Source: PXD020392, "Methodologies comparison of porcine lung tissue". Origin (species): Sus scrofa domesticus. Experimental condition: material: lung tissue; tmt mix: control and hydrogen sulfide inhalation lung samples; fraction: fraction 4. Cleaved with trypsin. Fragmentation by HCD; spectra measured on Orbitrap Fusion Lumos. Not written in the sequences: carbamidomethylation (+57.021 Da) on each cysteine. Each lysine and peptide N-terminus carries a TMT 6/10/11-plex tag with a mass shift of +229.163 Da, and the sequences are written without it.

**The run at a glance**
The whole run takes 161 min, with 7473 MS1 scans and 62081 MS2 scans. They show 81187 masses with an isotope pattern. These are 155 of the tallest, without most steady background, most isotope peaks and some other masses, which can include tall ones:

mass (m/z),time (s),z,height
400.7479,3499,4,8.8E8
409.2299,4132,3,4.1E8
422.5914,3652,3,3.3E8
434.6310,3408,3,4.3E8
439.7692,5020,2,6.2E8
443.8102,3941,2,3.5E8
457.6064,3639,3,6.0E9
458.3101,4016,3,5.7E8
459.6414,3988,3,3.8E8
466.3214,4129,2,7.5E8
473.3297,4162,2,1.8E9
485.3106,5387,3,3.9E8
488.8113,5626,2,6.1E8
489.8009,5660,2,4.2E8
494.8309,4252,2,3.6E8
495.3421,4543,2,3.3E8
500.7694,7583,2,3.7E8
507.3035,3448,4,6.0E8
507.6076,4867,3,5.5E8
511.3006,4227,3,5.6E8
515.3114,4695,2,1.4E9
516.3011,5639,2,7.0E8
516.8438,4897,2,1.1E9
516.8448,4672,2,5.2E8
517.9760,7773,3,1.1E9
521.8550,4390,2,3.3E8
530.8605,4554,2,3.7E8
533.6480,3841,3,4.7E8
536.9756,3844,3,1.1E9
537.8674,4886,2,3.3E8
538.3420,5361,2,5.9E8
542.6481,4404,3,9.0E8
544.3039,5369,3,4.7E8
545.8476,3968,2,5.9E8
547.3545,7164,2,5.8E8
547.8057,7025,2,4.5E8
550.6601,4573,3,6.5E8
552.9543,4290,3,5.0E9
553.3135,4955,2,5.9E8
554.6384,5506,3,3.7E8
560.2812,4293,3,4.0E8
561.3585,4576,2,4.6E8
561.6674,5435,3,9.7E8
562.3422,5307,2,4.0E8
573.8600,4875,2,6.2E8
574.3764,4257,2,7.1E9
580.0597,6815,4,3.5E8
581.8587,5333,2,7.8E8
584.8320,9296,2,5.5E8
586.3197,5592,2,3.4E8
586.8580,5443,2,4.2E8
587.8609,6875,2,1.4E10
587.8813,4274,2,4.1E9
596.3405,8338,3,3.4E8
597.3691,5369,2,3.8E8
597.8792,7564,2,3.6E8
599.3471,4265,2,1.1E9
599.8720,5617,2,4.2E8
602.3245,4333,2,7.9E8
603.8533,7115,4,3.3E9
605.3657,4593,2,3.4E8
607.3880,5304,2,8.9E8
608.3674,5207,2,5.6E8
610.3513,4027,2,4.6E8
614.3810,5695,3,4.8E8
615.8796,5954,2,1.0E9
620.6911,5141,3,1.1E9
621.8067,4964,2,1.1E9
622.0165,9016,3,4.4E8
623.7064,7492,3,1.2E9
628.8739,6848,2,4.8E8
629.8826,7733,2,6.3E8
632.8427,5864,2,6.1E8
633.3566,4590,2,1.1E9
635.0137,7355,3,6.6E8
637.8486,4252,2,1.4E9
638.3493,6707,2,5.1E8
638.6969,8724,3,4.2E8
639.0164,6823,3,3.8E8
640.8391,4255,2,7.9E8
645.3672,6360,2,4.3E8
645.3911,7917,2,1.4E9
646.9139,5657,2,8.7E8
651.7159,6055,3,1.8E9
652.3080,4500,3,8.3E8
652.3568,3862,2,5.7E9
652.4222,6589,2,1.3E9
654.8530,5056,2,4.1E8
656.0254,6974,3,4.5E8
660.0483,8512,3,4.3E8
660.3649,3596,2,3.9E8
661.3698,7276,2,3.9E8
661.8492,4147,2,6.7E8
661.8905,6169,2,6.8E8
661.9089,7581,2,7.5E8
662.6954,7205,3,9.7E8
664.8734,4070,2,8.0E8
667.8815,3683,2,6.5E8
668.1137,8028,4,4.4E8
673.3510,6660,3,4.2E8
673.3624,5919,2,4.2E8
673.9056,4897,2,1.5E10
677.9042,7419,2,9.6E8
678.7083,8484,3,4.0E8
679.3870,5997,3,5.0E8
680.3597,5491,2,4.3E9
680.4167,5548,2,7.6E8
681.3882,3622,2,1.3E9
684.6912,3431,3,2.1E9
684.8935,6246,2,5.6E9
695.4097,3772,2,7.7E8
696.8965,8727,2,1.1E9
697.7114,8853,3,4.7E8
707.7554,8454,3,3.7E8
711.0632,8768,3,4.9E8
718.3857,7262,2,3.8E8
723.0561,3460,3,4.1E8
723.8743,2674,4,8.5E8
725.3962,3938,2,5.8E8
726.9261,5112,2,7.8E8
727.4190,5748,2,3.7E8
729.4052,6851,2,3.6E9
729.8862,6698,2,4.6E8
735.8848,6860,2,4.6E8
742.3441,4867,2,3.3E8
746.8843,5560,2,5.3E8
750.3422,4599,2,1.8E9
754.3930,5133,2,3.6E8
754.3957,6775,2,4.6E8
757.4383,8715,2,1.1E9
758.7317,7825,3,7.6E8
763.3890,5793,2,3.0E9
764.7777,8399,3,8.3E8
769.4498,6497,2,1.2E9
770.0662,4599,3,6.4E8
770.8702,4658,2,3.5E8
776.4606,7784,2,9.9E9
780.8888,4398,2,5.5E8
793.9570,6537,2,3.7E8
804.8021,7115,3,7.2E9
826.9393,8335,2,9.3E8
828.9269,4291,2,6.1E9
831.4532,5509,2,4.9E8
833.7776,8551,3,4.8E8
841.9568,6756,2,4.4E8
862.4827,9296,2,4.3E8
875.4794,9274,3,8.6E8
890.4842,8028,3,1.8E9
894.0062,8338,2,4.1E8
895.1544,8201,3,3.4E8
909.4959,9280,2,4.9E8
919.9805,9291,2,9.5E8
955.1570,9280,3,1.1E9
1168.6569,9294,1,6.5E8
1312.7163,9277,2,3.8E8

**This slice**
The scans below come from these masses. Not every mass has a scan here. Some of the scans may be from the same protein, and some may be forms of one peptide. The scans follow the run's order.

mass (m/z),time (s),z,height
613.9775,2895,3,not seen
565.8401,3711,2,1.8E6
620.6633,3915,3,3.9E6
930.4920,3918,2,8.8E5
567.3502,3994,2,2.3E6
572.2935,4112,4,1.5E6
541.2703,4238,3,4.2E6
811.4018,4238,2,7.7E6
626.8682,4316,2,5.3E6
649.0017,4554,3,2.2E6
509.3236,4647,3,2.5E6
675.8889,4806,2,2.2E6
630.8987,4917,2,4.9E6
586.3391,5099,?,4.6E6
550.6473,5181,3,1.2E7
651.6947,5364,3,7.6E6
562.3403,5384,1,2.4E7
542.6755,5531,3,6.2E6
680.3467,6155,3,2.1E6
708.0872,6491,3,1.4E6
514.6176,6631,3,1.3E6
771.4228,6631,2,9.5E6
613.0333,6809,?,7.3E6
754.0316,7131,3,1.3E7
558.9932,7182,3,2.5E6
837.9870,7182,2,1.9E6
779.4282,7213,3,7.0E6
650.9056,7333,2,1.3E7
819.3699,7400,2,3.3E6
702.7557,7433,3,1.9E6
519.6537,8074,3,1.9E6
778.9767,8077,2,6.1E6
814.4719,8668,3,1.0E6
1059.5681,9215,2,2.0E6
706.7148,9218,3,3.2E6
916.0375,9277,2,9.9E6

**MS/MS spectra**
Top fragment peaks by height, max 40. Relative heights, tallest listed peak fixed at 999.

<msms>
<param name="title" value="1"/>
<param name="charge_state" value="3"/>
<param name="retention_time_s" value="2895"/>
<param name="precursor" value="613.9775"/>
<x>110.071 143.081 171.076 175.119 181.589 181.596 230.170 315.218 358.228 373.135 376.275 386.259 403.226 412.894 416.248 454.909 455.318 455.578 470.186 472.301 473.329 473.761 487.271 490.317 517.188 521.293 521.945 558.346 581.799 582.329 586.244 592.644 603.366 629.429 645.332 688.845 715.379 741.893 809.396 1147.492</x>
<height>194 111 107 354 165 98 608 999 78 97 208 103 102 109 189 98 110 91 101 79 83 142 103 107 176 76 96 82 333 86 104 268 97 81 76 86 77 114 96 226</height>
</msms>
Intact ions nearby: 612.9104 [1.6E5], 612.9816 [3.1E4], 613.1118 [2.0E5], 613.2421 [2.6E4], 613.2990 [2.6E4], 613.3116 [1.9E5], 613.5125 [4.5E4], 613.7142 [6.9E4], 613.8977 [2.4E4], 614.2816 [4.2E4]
What each peak is: 175.12 y1 | 230.17 whole tag | 315.22 y3++ | 416.25 y5++ | 473.76 y6++ | 487.27 b3-CH4SO | 592.64 p-CH4SO+++ | 629.43 y3 | 645.33 y9++ | 688.85 y10++ | 715.38 b5-CH4SO | 1147.49 b9-CH4SO
Sequences that fit:
1. M(+15.99)SSVEDDSDPKR - tentative
Protein: Scaffold attachment factor B (SAFB, A0A4X1VQI6), if the peptide is right

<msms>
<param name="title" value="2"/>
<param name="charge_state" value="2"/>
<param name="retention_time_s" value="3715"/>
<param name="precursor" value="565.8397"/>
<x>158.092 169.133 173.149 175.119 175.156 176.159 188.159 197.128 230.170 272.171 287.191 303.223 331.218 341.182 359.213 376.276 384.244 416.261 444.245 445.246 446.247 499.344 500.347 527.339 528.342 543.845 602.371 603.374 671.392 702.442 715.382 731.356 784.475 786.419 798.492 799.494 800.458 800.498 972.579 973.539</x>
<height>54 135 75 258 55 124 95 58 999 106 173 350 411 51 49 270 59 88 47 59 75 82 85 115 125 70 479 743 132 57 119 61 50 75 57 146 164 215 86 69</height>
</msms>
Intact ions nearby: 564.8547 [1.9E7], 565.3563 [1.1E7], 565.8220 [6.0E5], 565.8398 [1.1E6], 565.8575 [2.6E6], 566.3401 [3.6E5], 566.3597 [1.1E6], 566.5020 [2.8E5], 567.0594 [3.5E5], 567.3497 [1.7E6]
What each peak is: 158.09 y1-NH3 | 175.12 y1 | 230.17 whole tag | 303.22 a1 | 331.22 b1 | 341.18 int(PVSG) | 499.34 a3 | 527.34 b3 | 671.39 b5 | 784.48 b6 | 800.46 y8
Sequences that fit:
1. TPVSGITAR - confident
Protein: Interferon stimulated exonuclease 20 (ISG20, A0A8D0IY56)

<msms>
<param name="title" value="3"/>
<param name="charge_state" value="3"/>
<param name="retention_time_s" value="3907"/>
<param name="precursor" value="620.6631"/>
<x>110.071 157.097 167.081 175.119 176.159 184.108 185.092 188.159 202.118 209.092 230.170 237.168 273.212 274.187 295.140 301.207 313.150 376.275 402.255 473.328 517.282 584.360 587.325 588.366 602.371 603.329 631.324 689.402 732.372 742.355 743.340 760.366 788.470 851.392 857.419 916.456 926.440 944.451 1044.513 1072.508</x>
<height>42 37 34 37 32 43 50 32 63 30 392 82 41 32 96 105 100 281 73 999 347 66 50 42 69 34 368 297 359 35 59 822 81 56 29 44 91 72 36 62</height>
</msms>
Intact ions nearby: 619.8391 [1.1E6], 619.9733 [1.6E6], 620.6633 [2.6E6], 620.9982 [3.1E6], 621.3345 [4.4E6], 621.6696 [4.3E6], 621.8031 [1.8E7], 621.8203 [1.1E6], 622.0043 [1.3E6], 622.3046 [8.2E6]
What each peak is: 157.10 int(PS-CO) | 167.08 int(PS-H2O) | 185.09 int(PS) | 230.17 whole tag | 237.17 y2++ | 273.21 a1 | 295.14 int(PSQ-H2O) | 301.21 b1 | 313.15 int(PSQ) | 376.28 y1 | 402.26 b2 | 473.33 y2 | 517.28 b3 | 584.36 y3-H2O | 602.37 y3 | 603.33 a4 | 631.32 b4 | 689.40 y4 | 732.37 a5 | 742.36 b5-H2O | 743.34 b5-NH3 | 760.37 b5 | 788.47 y5 | 857.42 b6 | 916.46 a7 | 926.44 b7-H2O | 944.45 b7 | 1044.51 a8 | 1072.51 b8
Sequences that fit:
1. ATDNEPSQVSEPK - confident
Protein: EMILIN-2 (EMILIN2, A0A0B8RTQ8)

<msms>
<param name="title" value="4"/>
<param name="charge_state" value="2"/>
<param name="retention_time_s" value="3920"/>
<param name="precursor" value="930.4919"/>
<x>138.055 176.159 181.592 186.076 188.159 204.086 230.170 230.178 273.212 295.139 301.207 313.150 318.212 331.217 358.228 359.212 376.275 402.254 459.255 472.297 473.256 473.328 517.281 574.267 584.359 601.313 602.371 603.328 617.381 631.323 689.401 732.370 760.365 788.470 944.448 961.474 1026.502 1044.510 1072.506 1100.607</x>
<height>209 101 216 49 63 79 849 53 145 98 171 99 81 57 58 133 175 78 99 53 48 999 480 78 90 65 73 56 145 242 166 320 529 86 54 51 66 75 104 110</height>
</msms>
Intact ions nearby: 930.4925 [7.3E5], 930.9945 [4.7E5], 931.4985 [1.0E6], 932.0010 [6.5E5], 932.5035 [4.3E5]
Same neutral mass as scan 3, in a different charge state and at about the same time. Shared peaks include scan 3's b5, b7, b8, y1, y2, y3, y4 and y5.
What each peak is: 230.17 whole tag | 273.21 a1 | 295.14 int(PSQ-H2O) | 301.21 b1 | 313.15 int(PSQ) | 376.28 y1 | 402.25 b2 | 473.33 y2 | 517.28 b3 | 584.36 y3-H2O | 602.37 y3 | 603.33 a4 | 631.32 b4 | 689.40 y4 | 732.37 a5 | 760.37 b5 | 788.47 y5 | 944.45 b7 | 1044.51 a8 | 1072.51 b8 | 1100.61 y8
Sequences that fit:
1. ATDNEPSQVSEPK - confident
Protein: EMILIN-2 (EMILIN2, A0A0B8RTQ8)

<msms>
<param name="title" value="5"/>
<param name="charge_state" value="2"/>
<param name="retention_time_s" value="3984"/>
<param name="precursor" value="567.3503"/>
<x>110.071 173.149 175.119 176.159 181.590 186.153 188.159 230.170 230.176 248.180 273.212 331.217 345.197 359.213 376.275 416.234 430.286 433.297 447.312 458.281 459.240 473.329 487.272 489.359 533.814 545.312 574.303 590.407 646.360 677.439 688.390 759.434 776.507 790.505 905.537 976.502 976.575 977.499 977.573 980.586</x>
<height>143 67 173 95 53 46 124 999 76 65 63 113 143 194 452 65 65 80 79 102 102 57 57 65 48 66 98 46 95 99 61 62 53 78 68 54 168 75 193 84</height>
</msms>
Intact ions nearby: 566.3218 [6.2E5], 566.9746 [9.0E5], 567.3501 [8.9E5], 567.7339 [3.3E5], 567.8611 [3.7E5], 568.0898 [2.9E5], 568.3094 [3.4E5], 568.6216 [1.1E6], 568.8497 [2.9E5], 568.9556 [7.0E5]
What each peak is: 230.17 whole tag | 345.20 b1 | 376.28 y1 | 416.23 b2 | 430.29 y2-NH3 | 447.31 y2 | 487.27 b3 | 574.30 b4
Sequences that fit:
1. DAASLAK - confident
Protein: Arf-GAP with SH3 domain, ANK repeat and PH domain-containing protein 2 (A0A4X1UGG3)

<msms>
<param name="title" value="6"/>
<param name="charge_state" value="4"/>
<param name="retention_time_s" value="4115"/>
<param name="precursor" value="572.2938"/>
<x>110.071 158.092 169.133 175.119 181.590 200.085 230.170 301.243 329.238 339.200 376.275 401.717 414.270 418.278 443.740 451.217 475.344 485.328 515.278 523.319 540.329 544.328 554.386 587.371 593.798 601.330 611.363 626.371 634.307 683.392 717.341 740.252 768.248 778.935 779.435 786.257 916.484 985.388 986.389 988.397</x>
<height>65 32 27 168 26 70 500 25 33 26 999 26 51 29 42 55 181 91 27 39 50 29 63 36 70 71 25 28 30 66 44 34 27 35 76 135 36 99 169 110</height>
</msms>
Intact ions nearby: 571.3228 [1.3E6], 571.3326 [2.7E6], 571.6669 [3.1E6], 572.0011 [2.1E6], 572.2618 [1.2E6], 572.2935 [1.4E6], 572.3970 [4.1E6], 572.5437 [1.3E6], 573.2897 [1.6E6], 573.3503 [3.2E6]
What each peak is: 158.09 y1-NH3 | 175.12 y1 | 230.17 whole tag | 443.74 y7++ | 593.80 b8++ | 601.33 y5
Sequences that fit:
1. ADREEQVEVDREPTLDR - fairly confident
Protein: General transcription factor 3C polypeptide 1 (GTF3C1, A0A0B8RSV3)

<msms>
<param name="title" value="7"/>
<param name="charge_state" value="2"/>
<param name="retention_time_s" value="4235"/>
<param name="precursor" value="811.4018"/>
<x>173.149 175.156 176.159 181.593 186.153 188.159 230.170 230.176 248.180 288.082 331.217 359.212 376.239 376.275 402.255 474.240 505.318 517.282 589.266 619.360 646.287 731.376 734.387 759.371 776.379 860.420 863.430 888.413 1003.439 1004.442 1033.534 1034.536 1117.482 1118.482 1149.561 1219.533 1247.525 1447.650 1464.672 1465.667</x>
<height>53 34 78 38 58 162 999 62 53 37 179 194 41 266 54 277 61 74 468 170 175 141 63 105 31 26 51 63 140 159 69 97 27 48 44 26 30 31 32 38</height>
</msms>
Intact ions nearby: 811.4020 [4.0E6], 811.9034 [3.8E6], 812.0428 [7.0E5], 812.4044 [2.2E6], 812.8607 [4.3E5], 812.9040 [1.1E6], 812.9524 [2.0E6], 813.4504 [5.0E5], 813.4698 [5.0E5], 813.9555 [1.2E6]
What each peak is: 230.17 whole tag | 288.08 int(DDG) | 331.22 a1 | 359.21 b1 | 376.28 y1 | 474.24 b2 | 505.32 y2 | 589.27 b3 | 619.36 y3 | 646.29 b4 | 731.38 a5 | 734.39 y4 | 759.37 b5 | 860.42 a6 | 863.43 y5 | 888.41 b6 | 1003.44 b7 | 1004.44 b7 isotope | 1033.53 y7 | 1117.48 b8
Sequences that fit:
1. EDDGLEDNEK - confident
Protein: AP-3 complex subunit beta (AP3B1, F1S2G1)

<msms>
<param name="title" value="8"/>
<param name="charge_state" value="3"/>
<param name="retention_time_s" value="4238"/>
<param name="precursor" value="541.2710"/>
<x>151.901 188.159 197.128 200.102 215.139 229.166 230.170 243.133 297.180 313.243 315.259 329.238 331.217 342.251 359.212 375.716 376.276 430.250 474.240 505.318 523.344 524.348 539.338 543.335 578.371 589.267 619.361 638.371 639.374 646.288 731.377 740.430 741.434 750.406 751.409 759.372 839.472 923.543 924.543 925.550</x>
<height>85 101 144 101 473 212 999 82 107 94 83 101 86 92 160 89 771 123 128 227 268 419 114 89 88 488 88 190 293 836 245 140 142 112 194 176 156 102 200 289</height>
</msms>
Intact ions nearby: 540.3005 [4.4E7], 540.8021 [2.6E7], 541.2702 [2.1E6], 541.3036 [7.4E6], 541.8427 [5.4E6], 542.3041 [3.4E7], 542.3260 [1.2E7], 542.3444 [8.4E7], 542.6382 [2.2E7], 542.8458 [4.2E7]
The same neutral mass as scan 7, at another charge and at about the same time. Recurring here: that scan's b1, b2, b3, b4, b5, y1, y2 and y3.
What each peak is: 230.17 whole tag | 331.22 a1 | 359.21 b1 | 376.28 y1 | 474.24 b2 | 505.32 y2 | 589.27 b3 | 619.36 y3 | 646.29 b4 | 731.38 a5 | 759.37 b5
Sequences that fit:
1. EDDGLEDNEK - confident
Protein: AP-3 complex subunit beta (AP3B1, F1S2G1)

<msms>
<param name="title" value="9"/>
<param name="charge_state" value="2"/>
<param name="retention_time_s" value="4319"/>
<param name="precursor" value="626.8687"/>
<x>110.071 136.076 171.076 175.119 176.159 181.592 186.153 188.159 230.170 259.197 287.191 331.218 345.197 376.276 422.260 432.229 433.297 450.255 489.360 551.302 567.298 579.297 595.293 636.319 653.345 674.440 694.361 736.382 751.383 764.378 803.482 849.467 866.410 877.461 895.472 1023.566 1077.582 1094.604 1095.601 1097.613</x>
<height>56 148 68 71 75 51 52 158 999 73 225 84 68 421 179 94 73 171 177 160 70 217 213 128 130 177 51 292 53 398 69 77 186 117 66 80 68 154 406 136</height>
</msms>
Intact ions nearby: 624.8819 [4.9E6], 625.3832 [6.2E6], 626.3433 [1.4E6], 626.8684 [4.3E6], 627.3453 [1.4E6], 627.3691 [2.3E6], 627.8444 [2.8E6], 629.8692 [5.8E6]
What each peak is: 136.08 immonium Y | 230.17 whole tag | 259.20 a1 | 287.19 b1 | 376.28 y1 | 422.26 a2 | 450.26 b2 | 489.36 y2 | 551.30 a3 | 579.30 b3 | 636.32 b4 | 674.44 y4 | 736.38 a5 | 764.38 b5 | 803.48 y5 | 849.47 a6 | 877.46 b6
Sequences that fit:
1. GYEGQLK - confident
Protein: EMILIN-2 (EMILIN2, A0A0B8RTQ8)

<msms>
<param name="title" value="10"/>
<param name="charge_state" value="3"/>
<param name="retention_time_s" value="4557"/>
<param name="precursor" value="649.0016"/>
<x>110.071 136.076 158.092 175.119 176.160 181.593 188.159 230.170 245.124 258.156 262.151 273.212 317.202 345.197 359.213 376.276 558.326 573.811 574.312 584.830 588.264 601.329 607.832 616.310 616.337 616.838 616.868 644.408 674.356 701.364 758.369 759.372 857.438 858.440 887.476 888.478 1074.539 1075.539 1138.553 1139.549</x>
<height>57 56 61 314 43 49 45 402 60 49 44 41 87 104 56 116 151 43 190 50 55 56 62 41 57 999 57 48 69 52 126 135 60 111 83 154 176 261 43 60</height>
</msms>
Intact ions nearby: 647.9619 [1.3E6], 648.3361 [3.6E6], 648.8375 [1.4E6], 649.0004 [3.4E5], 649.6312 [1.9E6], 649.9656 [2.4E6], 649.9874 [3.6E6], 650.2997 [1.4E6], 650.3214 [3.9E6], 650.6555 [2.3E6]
What each peak is: 158.09 y1-NH3 | 175.12 y1 | 230.17 whole tag | 359.21 b1 | 601.33 y5 | 616.31 b3
Sequences that fit:
1. EEQVEVDREPTLDR selected as M+1 - leaning
Protein: General transcription factor 3C polypeptide 1 (GTF3C1, A0A0B8RSV3), if the peptide is right

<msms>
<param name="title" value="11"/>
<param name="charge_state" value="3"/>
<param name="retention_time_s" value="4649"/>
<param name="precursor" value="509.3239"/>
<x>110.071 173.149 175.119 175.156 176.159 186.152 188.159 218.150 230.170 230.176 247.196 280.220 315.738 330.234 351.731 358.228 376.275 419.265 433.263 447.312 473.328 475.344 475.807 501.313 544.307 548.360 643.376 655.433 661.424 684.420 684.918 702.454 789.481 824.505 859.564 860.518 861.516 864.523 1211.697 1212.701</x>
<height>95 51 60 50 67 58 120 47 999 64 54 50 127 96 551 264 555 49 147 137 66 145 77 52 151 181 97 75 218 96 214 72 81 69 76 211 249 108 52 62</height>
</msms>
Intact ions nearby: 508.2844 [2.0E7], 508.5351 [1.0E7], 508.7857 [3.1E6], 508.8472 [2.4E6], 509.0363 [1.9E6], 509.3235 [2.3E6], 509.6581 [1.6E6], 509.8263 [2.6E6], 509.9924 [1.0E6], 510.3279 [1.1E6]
What each peak is: 230.17 whole tag | 351.73 b2++ | 376.28 y1 | 433.26 b3++ | 447.31 y2 | 548.36 y3 | 702.45 b2 | 824.51 y5
Sequences that fit:
1. KDYITAK - leaning
2. DKYITAK - doubtful
Protein: Arf-GAP with SH3 domain, ANK repeat and PH domain-containing protein 2 (A0A4X1UGG3), if the peptide is right

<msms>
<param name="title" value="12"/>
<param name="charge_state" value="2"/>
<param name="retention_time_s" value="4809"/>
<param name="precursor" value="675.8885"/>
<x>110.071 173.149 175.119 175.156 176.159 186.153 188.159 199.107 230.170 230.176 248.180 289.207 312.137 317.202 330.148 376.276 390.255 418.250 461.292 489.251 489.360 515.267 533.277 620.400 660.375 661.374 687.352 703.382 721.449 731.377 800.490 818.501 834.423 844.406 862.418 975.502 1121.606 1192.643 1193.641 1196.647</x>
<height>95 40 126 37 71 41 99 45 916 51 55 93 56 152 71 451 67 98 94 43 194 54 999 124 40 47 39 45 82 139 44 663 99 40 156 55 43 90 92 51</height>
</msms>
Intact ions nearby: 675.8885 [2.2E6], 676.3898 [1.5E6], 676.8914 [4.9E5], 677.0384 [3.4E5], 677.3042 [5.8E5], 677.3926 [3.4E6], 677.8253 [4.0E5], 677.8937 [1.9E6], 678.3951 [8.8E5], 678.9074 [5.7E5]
What each peak is: 199.11 int(PT) | 230.17 whole tag | 289.21 a1 | 312.14 int(PTM-H2O) | 317.20 b1 | 330.15 int(PTM) | 376.28 y1 | 390.26 a2 | 418.25 b2 | 489.36 y2 | 515.27 b3-H2O | 533.28 b3 | 620.40 y3 | 703.38 a5 | 721.45 y4 | 731.38 b5 | 800.49 y5-H2O | 818.50 y5 | 834.42 a6 | 844.41 b6-H2O | 862.42 b6 | 975.50 b7
Sequences that fit:
1. STDPTMIK - confident
Protein: AP-3 complex subunit beta (AP3B1, F1S2G1)

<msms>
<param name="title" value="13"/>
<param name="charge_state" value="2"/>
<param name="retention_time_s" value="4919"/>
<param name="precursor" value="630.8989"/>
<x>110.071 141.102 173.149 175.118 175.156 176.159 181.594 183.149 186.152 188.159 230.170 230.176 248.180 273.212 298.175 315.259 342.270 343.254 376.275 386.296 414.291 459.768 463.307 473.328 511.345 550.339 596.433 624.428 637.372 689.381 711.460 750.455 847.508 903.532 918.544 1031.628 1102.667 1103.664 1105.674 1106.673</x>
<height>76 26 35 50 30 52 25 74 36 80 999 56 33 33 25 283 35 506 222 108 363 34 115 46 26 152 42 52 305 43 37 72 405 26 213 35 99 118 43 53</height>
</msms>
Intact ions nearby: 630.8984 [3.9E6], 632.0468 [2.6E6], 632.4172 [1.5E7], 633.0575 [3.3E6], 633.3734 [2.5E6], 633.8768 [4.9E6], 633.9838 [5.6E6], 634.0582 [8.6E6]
What each peak is: 230.17 whole tag | 298.18 int(PIS) | 315.26 a1 | 343.25 b1 | 376.28 y1 | 386.30 a2 | 414.29 b2 | 463.31 y2 | 511.35 b3 | 550.34 y3 | 596.43 a4 | 624.43 b4 | 637.37 y4 | 711.46 b5 | 750.46 y5 | 847.51 y6 | 918.54 y7
Sequences that fit:
1. LAPISSSK - confident
Protein: Protein arginine N-methyltransferase 5 (PRMT5, A0A5G2QRI8)

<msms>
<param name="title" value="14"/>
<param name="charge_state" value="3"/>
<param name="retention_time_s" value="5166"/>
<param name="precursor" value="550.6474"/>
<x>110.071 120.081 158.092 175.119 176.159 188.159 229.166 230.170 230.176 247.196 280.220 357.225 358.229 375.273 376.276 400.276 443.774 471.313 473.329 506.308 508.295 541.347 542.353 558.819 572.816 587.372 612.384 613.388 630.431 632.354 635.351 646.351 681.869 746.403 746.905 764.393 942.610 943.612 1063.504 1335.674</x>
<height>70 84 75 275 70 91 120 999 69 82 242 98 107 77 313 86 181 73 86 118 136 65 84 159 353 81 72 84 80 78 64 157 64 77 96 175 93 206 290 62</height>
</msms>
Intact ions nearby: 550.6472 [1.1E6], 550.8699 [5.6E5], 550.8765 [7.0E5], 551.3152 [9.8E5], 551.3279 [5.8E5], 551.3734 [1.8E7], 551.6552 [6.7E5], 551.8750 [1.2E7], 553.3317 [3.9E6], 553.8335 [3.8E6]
What each peak is: 120.08 immonium F | 158.09 y1-NH3 | 175.12 y1 | 230.17 whole tag | 443.77 b4++ | 506.31 y4 | 508.30 b5++ | 572.82 b6++ | 635.35 y5 | 646.35 b7++ | 681.87 b8++ | 764.39 y6 | 1063.50 y9
Sequences that fit:
1. KPSDEEFALR - confident
Protein: Rho guanine nucleotide exchange factor 7 (ARHGEF7, A0A8D1F9L8)

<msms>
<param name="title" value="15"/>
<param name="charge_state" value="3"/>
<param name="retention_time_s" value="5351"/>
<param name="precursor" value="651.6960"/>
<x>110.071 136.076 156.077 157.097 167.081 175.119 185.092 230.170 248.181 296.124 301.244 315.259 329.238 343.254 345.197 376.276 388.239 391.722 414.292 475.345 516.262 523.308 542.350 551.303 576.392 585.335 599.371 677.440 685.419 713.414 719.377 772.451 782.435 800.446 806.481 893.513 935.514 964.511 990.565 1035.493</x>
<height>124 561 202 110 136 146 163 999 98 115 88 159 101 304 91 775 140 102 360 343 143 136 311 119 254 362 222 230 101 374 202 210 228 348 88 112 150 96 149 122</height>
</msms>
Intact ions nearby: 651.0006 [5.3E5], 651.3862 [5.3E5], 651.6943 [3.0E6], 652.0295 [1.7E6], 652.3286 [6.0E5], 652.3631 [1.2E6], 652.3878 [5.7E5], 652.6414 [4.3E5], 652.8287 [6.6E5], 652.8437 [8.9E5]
What each peak is: none
Sequences that fit: no confident match

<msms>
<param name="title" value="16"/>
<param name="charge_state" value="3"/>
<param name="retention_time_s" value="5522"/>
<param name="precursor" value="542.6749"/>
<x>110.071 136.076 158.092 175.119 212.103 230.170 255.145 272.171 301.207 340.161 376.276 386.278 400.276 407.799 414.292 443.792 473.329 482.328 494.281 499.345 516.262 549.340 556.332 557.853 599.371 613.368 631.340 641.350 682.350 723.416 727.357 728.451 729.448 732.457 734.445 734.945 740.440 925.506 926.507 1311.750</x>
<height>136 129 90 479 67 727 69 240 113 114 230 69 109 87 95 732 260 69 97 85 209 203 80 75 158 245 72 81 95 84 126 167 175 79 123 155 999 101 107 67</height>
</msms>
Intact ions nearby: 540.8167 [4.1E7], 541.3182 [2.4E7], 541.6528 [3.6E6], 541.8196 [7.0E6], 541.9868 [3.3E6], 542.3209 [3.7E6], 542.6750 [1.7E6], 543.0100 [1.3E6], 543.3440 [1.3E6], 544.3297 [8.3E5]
What each peak is: 158.09 y1-NH3 | 175.12 y1 | 212.10 int(PN) | 230.17 whole tag | 301.21 b1 | 340.16 int(PNQ) | 386.28 b3++ | 414.29 b2 | 443.79 b4++ | 549.34 b6++ | 613.37 b7++ | 723.42 y6-NH3 | 740.44 y6
Sequences that fit:
1. ALKDPNQLIR - confident
Protein: AP-3 complex subunit beta (AP3B1, F1S2G1)

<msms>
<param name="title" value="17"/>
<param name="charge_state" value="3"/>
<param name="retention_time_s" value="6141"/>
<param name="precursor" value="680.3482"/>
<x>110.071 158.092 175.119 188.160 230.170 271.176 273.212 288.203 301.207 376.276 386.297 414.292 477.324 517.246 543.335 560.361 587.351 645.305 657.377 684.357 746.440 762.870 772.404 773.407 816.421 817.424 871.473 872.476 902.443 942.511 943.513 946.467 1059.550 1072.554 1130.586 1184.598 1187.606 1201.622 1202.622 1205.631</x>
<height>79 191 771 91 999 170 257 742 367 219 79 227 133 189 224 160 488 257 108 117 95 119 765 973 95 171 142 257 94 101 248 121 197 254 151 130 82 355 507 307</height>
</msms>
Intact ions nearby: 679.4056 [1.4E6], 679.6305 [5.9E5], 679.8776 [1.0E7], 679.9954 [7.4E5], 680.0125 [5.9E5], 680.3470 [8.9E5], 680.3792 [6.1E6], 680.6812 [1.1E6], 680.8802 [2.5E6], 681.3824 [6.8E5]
What each peak is: 230.17 whole tag | 376.28 y1 | 477.32 y2 | 517.25 b3 | 560.36 y3-CH4SO | 645.31 b4 | 746.44 y4-CH4SO | 902.44 b7
Sequences that fit:
1. GDDQLSGAQQWM(+15.99)TK - fairly confident
Protein: Proline rich mitotic checkpoint control factor (PRCC, A0A8D2C6H9)
Likely co-fragmented peptide: ALENDVAELR, 2+, precursor 679.88. Ions: 175.12 y1 | 288.20 y2 | 414.29 b2 | 543.34 b3 | 587.35 y5 | 657.38 b4 | 772.40 b5 | 816.42 y7 | 871.47 b6 | 942.51 b7

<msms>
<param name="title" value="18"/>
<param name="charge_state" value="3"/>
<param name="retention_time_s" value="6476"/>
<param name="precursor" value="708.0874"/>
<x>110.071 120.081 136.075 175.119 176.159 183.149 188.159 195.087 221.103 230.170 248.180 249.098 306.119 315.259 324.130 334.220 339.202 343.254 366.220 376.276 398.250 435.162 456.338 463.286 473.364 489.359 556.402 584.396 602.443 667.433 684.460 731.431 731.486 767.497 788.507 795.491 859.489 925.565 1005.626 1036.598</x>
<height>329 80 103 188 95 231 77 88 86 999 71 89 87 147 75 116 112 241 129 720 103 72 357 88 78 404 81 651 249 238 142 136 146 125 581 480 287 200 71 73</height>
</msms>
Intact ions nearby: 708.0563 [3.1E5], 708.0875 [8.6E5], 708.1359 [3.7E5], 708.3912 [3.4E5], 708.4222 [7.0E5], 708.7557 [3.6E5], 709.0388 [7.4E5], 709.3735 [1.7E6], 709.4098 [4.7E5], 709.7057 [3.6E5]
What each peak is: 110.07 immonium H | 195.09 int(HG) | 230.17 whole tag | 306.12 int(HGE-H2O) | 315.26 a1 | 324.13 int(HGE) | 339.20 int(QPI) | 343.25 b1 | 376.28 y1 | 456.34 b2 | 463.29 y6++ | 489.36 y2 | 556.40 a3 | 584.40 b3 | 602.44 y3 | 667.43 b4-CH4SO | 731.43 b4 | 731.49 y4 | 788.51 y5 | 795.49 b5-CH4SO | 859.49 b5 | 925.57 y6 | 1005.63 b7-CH4SO | 1036.60 y7-NH3
Sequences that fit:
1. LLQM(+15.99)QPIQHGEIIK - confident
Protein: AP-3 complex subunit beta (AP3B1, F1S2G1)

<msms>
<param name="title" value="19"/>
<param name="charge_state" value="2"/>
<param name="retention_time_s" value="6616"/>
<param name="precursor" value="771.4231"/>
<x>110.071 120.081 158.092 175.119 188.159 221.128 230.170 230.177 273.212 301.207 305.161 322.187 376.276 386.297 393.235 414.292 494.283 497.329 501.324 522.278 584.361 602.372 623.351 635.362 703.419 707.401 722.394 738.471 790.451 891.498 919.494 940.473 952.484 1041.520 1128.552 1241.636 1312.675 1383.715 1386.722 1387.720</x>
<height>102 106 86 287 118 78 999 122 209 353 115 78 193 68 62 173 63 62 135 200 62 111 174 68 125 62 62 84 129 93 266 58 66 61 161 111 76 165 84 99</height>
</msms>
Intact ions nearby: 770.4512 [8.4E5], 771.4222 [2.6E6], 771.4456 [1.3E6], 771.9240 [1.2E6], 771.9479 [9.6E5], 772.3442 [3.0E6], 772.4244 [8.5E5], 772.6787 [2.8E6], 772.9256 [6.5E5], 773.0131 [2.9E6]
What each peak is: 120.08 immonium F | 158.09 y1-NH3 | 175.12 y1 | 230.17 whole tag | 273.21 a1 | 301.21 b1 | 305.16 y2-NH3 | 322.19 y2 | 386.30 a2 | 414.29 b2 | 501.32 b3 | 584.36 b4-H2O | 602.37 b4 | 623.35 y5 | 703.42 b5 | 790.45 b6 | 891.50 a7 | 919.49 b7 | 940.47 y8 | 1041.52 y9 | 1128.55 y10 | 1241.64 y11
Sequences that fit:
1. ALSTTSELSTFR - confident
Protein: Collectin-12 (COLEC12, A0A4X1VPB6)

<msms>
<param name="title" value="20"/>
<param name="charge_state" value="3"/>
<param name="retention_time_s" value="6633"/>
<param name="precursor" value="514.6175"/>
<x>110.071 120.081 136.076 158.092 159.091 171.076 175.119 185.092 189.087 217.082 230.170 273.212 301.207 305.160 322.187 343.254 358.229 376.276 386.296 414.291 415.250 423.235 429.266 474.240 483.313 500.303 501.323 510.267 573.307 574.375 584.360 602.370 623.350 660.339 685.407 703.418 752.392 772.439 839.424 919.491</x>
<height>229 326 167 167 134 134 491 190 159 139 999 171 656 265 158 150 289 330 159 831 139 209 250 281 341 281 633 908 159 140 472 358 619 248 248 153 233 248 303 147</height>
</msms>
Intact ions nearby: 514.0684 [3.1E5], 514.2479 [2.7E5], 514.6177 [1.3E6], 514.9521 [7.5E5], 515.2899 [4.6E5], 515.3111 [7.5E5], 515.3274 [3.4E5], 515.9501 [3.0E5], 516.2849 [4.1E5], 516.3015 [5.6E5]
Same neutral mass as scan 19, at another charge and at about the same time. Recurring here: scan 19's b2, b3, b4, b5, b7, y1, y2 and y5.
What each peak is: 120.08 immonium F | 158.09 y1-NH3 | 171.08 int(ST-H2O) | 175.12 y1 | 189.09 int(ST) | 217.08 int(SE) | 230.17 whole tag | 273.21 a1 | 301.21 b1 | 305.16 y2-NH3 | 322.19 y2 | 386.30 a2 | 414.29 b2 | 423.24 y3 | 483.31 b3-H2O | 501.32 b3 | 510.27 y4 | 574.38 a4 | 584.36 b4-H2O | 602.37 b4 | 623.35 y5 | 685.41 b5-H2O | 703.42 b5 | 752.39 y6 | 772.44 b6-H2O | 839.42 y7 | 919.49 b7
Sequences that fit:
1. ALSTTSELSTFR - confident
Protein: Collectin-12 (COLEC12, A0A4X1VPB6)

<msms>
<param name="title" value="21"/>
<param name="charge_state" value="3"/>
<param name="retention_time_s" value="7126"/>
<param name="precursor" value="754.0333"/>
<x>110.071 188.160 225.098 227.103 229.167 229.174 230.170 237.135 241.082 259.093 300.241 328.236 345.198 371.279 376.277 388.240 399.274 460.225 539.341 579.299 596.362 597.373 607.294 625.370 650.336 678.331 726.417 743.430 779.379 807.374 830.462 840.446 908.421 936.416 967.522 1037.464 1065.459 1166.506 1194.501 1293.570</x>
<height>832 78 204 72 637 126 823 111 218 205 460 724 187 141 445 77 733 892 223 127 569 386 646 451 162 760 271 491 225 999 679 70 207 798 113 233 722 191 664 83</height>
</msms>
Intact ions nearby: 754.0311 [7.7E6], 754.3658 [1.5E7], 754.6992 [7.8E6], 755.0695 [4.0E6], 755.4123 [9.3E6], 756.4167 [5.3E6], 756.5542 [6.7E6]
What each peak is: 110.07 immonium H | 225.10 int(HS) | 230.17 whole tag | 237.14 int(VH) | 241.08 int(EE-H2O) | 259.09 int(EE) | 345.20 b1 | 376.28 y1 | 460.23 b2 | 539.34 y2 | 579.30 a3 | 596.36 y3 | 607.29 b3 | 650.34 a4 | 678.33 b4 | 743.43 y4 | 779.38 a5 | 807.37 b5 | 830.46 y5 | 908.42 a6 | 936.42 b6 | 967.52 y6 | 1037.46 a7 | 1065.46 b7 | 1166.51 a8 | 1194.50 b8 | 1293.57 b9
Sequences that fit:
1. DDFAEEEEVHSFGYK - confident
Protein: Collectin-12 (COLEC12, A0A4X1VPB6)

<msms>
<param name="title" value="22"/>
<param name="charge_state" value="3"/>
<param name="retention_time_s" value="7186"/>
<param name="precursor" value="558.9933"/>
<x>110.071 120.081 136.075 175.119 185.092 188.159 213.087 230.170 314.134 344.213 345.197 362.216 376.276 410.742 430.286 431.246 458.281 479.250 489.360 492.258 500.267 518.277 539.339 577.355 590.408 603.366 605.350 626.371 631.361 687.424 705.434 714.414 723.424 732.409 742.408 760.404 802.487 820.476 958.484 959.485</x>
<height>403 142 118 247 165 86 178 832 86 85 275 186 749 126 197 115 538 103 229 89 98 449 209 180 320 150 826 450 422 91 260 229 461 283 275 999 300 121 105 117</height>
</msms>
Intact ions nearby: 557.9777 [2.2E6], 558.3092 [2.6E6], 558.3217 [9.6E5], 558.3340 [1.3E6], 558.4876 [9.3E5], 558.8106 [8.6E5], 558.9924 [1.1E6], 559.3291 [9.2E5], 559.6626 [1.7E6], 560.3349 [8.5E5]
What each peak is: 185.09 int(PD-CO) | 213.09 int(PD) | 230.17 whole tag | 314.13 int(PDT) | 344.21 b1 | 376.28 y1 | 431.25 b2 | 489.36 y2 | 500.27 b3-H2O | 518.28 b3 | 590.41 y3 | 603.37 a4 | 631.36 b4 | 687.42 y4-H2O | 705.43 y4 | 732.41 a5 | 760.40 b5 | 802.49 y5
Sequences that fit:
1. NSSLEIPDTLK - confident
Protein: General transcription factor 3C polypeptide 1 (GTF3C1, A0A0B8RSV3)

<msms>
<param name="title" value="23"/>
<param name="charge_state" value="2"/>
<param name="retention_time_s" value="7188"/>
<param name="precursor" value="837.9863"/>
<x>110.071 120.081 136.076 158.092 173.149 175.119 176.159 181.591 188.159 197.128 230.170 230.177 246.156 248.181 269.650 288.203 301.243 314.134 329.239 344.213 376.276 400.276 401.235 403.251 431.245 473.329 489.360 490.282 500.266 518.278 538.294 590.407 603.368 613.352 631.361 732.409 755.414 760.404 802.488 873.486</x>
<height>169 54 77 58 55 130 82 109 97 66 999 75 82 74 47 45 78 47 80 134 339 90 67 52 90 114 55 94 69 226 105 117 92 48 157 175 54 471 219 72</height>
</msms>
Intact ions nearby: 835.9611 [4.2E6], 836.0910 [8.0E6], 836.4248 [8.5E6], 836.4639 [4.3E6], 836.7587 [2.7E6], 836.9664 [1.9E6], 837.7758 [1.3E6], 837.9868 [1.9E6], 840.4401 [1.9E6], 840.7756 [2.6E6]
The same neutral mass as scan 22, at another charge and at about the same time. The peaks in common include that scan's b2, b3, b4, b5, y1, y2, y3 and y5.
What each peak is: 230.17 whole tag | 314.13 int(PDT) | 344.21 b1 | 376.28 y1 | 403.25 a2 | 431.25 b2 | 489.36 y2 | 490.28 a3 | 500.27 b3-H2O | 518.28 b3 | 590.41 y3 | 603.37 a4 | 613.35 b4-H2O | 631.36 b4 | 732.41 a5 | 760.40 b5 | 802.49 y5 | 873.49 b6
Sequences that fit:
1. NSSLEIPDTLK - confident
Protein: General transcription factor 3C polypeptide 1 (GTF3C1, A0A0B8RSV3)

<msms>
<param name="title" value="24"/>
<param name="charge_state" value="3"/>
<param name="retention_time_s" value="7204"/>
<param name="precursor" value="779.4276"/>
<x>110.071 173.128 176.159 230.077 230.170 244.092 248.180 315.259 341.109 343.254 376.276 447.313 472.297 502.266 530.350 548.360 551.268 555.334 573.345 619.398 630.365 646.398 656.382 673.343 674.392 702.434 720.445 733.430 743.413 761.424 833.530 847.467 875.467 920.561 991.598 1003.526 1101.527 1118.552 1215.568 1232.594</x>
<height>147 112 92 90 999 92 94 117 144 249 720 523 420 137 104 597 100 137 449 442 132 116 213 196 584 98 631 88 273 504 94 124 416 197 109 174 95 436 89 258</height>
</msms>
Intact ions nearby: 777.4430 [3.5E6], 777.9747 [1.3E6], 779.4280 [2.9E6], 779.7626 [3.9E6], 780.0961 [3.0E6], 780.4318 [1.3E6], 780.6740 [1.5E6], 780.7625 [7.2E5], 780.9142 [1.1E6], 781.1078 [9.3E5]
What each peak is: 230.08 int(DN) | 230.17 whole tag | 244.09 int(QD) | 315.26 a1 | 343.25 b1 | 376.28 y1 | 447.31 y2 | 472.30 b2 | 530.35 y3-H2O | 548.36 y3 | 555.33 b3-H2O | 573.35 b3 | 619.40 y4 | 646.40 a4 | 656.38 b4-H2O | 674.39 b4 | 702.43 y5-H2O | 720.45 y5 | 733.43 a5 | 743.41 b5-H2O | 761.42 b5 | 833.53 y6 | 847.47 a6 | 875.47 b6 | 920.56 y7 | 991.60 y8 | 1003.53 b7 | 1101.53 b8-NH3 | 1118.55 b8 | 1215.57 b9-NH3 | 1232.59 b9
Sequences that fit:
1. LETTSNQDNLASITATAK - confident
Protein: Integrin alpha-6 (A0A8D0U0F9)

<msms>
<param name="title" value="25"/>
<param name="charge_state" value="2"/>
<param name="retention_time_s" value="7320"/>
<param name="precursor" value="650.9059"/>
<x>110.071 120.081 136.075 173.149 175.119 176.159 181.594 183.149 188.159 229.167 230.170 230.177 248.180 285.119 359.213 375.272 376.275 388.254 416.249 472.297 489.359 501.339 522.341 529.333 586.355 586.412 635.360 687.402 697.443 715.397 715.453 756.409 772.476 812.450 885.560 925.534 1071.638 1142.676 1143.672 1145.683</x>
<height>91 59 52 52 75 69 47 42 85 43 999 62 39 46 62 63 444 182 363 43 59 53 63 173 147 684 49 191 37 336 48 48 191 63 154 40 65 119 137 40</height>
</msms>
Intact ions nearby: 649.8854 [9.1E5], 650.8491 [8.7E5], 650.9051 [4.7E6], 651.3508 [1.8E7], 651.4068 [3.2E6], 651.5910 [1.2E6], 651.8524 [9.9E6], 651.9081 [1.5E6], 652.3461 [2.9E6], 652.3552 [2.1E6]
What each peak is: 230.17 whole tag | 376.28 y1 | 388.25 a1 | 416.25 b1 | 489.36 y2 | 501.34 a2 | 529.33 b2 | 586.36 b3 | 586.41 y3 | 687.40 a4 | 697.44 y4-H2O | 715.40 b4 | 715.45 y4 | 772.48 y5 | 812.45 b5 | 885.56 y6 | 925.53 b6
Sequences that fit:
1. WLGEPIK - confident
Protein: Protein arginine N-methyltransferase 5 (PRMT5, A0A5G2QRI8)

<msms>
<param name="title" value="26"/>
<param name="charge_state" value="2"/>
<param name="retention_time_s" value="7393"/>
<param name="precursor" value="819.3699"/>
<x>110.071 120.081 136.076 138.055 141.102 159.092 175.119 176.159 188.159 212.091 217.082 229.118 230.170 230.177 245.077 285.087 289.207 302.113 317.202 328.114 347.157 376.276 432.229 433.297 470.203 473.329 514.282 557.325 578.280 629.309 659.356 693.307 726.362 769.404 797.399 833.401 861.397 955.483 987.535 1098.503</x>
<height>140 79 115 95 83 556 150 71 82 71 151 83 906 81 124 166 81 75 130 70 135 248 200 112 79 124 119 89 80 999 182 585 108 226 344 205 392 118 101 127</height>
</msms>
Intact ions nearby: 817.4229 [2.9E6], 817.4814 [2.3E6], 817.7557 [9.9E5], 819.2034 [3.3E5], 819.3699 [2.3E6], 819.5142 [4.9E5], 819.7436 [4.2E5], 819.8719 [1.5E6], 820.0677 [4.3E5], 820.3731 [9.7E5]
What each peak is: 159.09 immonium W | 229.12 y2-NH3 | 230.17 whole tag | 289.21 a1 | 317.20 b1 | 470.20 int(DPAW) | 514.28 b3-CH4SO | 578.28 b3 | 629.31 b4-CH4SO | 693.31 b4 | 726.36 b5-CH4SO | 797.40 b6-CH4SO | 833.40 a6 | 861.40 b6 | 1098.50 b8-CH4SO
Sequences that fit:
1. SM(+15.99)NDPAWDETNL - tentative
Protein: Rho guanine nucleotide exchange factor 7 (ARHGEF7, A0A8D1F9L8), if the peptide is right

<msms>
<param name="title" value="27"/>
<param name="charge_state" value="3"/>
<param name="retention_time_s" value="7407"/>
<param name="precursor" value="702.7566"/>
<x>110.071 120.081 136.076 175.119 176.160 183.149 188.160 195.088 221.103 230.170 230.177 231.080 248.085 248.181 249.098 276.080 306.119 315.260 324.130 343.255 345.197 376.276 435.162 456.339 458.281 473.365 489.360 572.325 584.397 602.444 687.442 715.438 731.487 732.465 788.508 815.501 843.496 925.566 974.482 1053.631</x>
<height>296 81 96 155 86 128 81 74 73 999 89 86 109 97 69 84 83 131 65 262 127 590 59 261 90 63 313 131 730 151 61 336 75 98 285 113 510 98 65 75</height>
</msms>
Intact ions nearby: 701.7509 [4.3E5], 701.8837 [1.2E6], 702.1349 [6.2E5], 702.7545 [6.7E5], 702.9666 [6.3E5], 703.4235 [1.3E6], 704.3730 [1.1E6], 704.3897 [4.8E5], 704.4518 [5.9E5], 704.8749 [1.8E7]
Against scan 18, this peptide measures about 15.99 Da lighter. The peaks in common include scan 18's b2, b3, y1, y2, y3, y4, y5 and y6. Moved by the same mass: scan 18's b4 to 715.44, b5 to 843.50.
What each peak is: 110.07 immonium H | 195.09 int(HG) | 230.17 whole tag | 306.12 int(HGE-H2O) | 315.26 a1 | 324.13 int(HGE) | 343.26 b1 | 376.28 y1 | 456.34 b2 | 489.36 y2 | 584.40 b3 | 602.44 y3 | 687.44 a4 | 715.44 b4 | 731.49 y4 | 788.51 y5 | 815.50 a5 | 843.50 b5 | 925.57 y6 | 1053.63 b7
Sequences that fit:
1. LLQMQPIQHGEIIK - confident
Protein: AP-3 complex subunit beta (AP3B1, F1S2G1)

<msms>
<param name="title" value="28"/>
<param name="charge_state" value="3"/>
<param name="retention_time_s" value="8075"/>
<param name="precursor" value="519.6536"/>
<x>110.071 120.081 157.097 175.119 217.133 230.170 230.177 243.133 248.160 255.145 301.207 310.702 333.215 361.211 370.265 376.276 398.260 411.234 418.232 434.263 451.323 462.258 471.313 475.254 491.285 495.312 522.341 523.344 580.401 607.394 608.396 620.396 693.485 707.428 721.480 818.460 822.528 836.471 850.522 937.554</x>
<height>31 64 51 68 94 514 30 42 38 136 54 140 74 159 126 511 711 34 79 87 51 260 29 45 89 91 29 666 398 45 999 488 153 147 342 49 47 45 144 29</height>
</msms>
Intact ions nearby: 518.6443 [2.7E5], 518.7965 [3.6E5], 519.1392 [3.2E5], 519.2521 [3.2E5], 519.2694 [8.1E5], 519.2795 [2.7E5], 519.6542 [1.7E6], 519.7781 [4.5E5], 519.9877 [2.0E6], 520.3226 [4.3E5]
What each peak is: 120.08 immonium F | 230.17 whole tag | 243.13 int(LE) | 310.70 y3++ | 370.27 a2 | 376.28 y1 | 398.26 b2 | 495.31 b3 | 523.34 y2 | 580.40 a4 | 608.40 b4 | 620.40 y3 | 693.49 a5 | 707.43 y4 | 721.48 b5 | 818.46 y5-H2O | 822.53 a6 | 836.47 y5 | 850.52 b6 | 937.55 b7
Sequences that fit:
1. PAPLLESPFK - confident
Protein: AP-3 complex subunit beta (AP3B1, F1S2G1)

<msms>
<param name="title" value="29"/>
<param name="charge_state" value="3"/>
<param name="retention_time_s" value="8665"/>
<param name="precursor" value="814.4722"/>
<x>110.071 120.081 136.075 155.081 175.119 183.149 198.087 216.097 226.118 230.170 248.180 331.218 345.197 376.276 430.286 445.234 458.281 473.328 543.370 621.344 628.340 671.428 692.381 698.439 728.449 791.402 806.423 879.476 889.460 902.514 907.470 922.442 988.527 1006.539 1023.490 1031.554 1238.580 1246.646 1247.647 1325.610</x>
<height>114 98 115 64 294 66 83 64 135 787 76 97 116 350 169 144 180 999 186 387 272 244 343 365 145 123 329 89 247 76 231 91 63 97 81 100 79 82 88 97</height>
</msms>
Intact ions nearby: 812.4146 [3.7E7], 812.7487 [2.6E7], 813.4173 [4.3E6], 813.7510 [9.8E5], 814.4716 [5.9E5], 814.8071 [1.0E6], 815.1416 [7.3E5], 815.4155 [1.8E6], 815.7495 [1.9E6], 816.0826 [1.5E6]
What each peak is: 198.09 int(GTG-H2O) | 216.10 int(GTG) | 230.17 whole tag | 331.22 b1 | 376.28 y1 | 430.29 b2 | 473.33 y2 | 543.37 b3 | 671.43 b4 | 698.44 y4 | 728.45 b5 | 902.51 b7 | 1031.55 b8 | 1246.65 b11 | 1247.65 b11 isotope
Sequences that fit:
1. TVLQGSSEGTGLSALLPQPK - confident
Protein: Proline rich mitotic checkpoint control factor (PRCC, A0A8D2C6H9)
Likely co-fragmented peptide: DLYANTVLSGGTTMYPGIADR, 3+, precursor 815.42. Ions: 175.12 y1 | 458.28 b2 | 621.34 b3 | 628.34 y6 | 692.38 b4 | 791.40 y7 | 806.42 b5 | 907.47 b6 | 922.44 y8 | 1006.54 b7 | 1023.49 y9 | 1238.58 y12 | 1325.61 y13

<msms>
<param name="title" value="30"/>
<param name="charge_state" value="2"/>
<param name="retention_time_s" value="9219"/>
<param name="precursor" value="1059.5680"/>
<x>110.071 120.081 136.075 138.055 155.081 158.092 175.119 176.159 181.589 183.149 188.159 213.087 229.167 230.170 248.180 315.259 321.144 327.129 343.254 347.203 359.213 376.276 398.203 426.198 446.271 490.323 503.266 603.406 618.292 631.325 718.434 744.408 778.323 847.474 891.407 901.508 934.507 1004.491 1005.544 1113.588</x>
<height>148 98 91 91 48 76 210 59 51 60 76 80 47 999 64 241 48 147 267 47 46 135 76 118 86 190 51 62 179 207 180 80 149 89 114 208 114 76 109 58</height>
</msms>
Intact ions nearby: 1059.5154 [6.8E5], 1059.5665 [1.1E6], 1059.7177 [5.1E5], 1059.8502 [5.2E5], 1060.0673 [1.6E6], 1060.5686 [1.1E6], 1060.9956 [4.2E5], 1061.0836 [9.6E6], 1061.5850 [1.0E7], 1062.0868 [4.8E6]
What each peak is: 120.08 immonium F | 158.09 y1-NH3 | 175.12 y1 | 230.17 whole tag | 315.26 a1 | 327.13 int(PDN) | 343.25 b1 | 347.20 y3 | 426.20 int(PDNV) | 446.27 y4 | 490.32 b2 | 603.41 b3 | 718.43 b4 | 847.47 b5 | 901.51 y8 | 934.51 b6 | 1005.54 b7 | 1113.59 y10
Sequences that fit:
1. IFLDESAPDNVLEVTAR - confident
Protein: E3 ubiquitin-protein ligase (HECTD1, A0A4X1T1L2)

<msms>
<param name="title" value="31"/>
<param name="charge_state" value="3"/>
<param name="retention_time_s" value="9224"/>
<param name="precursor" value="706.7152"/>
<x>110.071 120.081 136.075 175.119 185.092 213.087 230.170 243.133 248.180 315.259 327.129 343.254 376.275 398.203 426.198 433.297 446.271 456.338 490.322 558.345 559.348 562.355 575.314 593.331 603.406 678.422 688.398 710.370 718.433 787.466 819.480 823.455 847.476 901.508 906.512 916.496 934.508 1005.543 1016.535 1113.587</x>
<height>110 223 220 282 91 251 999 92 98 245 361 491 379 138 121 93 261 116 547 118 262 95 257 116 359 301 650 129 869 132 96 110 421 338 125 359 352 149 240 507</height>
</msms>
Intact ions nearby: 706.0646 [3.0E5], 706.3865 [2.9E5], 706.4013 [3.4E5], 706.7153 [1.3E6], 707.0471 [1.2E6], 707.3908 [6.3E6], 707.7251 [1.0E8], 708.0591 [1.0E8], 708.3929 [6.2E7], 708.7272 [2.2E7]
Same neutral mass as scan 30, in a different charge state and at about the same time. The peaks in common include scan 30's b4, b5, b6, b7, y1, y4, y8 and y10.
What each peak is: 120.08 immonium F | 175.12 y1 | 185.09 int(PD-CO) | 213.09 int(PD) | 230.17 whole tag | 243.13 int(LE) | 315.26 a1 | 327.13 int(PDN) | 343.25 b1 | 426.20 int(PDNV) | 446.27 y4 | 490.32 b2 | 575.31 y5 | 603.41 b3 | 688.40 y6 | 718.43 b4 | 787.47 y7 | 819.48 a5 | 847.48 b5 | 901.51 y8 | 906.51 a6 | 916.50 b6-H2O | 934.51 b6 | 1005.54 b7 | 1016.54 y9 | 1113.59 y10
Sequences that fit:
1. IFLDESAPDNVLEVTAR - confident
Protein: E3 ubiquitin-protein ligase (HECTD1, A0A4X1T1L2)

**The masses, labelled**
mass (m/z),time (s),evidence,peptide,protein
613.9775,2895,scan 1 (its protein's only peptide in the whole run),M(+15.99)SSVEDDSDPKR (uncertain),"SAFB, if the peptide is right (rests on one peptide)"
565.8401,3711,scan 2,TPVSGITAR,ISG20
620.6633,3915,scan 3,ATDNEPSQVSEPK,EMILIN2
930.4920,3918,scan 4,ATDNEPSQVSEPK,EMILIN2
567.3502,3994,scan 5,DAASLAK,"Arf-GAP with SH3 domain, ANK repeat and PH domain-containing protein 2 (A0A4X1UGG3)"
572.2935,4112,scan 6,ADREEQVEVDREPTLDR,GTF3C1
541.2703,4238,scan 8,EDDGLEDNEK,AP3B1
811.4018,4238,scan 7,EDDGLEDNEK,AP3B1
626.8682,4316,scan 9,GYEGQLK,EMILIN2
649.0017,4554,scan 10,EEQVEVDREPTLDR selected as M+1 (uncertain),"GTF3C1, if the peptide is right"
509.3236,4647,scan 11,KDYITAK (uncertain),"Arf-GAP with SH3 domain, ANK repeat and PH domain-containing protein 2 (A0A4X1UGG3), if the peptide is right"
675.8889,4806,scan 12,STDPTMIK,AP3B1
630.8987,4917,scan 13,LAPISSSK,PRMT5
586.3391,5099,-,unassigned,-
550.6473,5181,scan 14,KPSDEEFALR,ARHGEF7
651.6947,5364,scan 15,unassigned,-
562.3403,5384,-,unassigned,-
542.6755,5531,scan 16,ALKDPNQLIR,AP3B1
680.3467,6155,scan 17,GDDQLSGAQQWM(+15.99)TK,PRCC
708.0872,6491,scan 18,LLQM(+15.99)QPIQHGEIIK,AP3B1
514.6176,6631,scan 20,ALSTTSELSTFR,COLEC12
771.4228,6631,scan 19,ALSTTSELSTFR,COLEC12
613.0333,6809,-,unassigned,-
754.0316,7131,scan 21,DDFAEEEEVHSFGYK,COLEC12
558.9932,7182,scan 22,NSSLEIPDTLK,GTF3C1
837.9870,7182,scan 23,NSSLEIPDTLK,GTF3C1
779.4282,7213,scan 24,LETTSNQDNLASITATAK,Integrin alpha-6 (A0A8D0U0F9)
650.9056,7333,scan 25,WLGEPIK,PRMT5
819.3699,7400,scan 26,SM(+15.99)NDPAWDETNL (uncertain),"ARHGEF7, if the peptide is right"
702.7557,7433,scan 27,LLQMQPIQHGEIIK,AP3B1
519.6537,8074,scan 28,PAPLLESPFK,AP3B1
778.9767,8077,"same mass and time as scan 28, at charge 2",PAPLLESPFK,AP3B1
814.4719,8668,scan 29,TVLQGSSEGTGLSALLPQPK,PRCC
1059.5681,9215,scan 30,IFLDESAPDNVLEVTAR,HECTD1
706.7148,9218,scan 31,IFLDESAPDNVLEVTAR,HECTD1
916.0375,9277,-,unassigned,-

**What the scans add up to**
- Scans 3, 4 and 9: 2 peptides of EMILIN-2 (EMILIN2, A0A0B8RTQ8). These scans cover residues 65-77 and 213-219 of its 1000 residues.
- Scans 6, 22 and 23: 2 peptides of General transcription factor 3C polypeptide 1 (GTF3C1, A0A0B8RSV3). These scans cover residues 1191-1207 and 1386-1396 of its 2115 residues. Scan 10 may belong here too.
- Scans 7, 8, 12, 16, 18, 27 and 28: 5 peptides of AP-3 complex subunit beta (AP3B1, F1S2G1). These scans cover residues 123-132, 262-271, 379-386, 468-481 and 603-612 of its 1130 residues.
- Scans 13 and 25: 2 peptides of Protein arginine N-methyltransferase 5 (PRMT5, A0A5G2QRI8). These scans cover residues 221-227 and 472-479 of its 721 residues.
- Scans 17 and 29: 2 peptides of Proline rich mitotic checkpoint control factor (PRCC, A0A8D2C6H9). These scans cover residues 169-188 and 415-428 of its 491 residues.
- Scans 19, 20 and 21: 2 peptides of Collectin-12 (COLEC12, A0A4X1VPB6). These scans cover residues 3-17 and 101-112 of its 751 residues.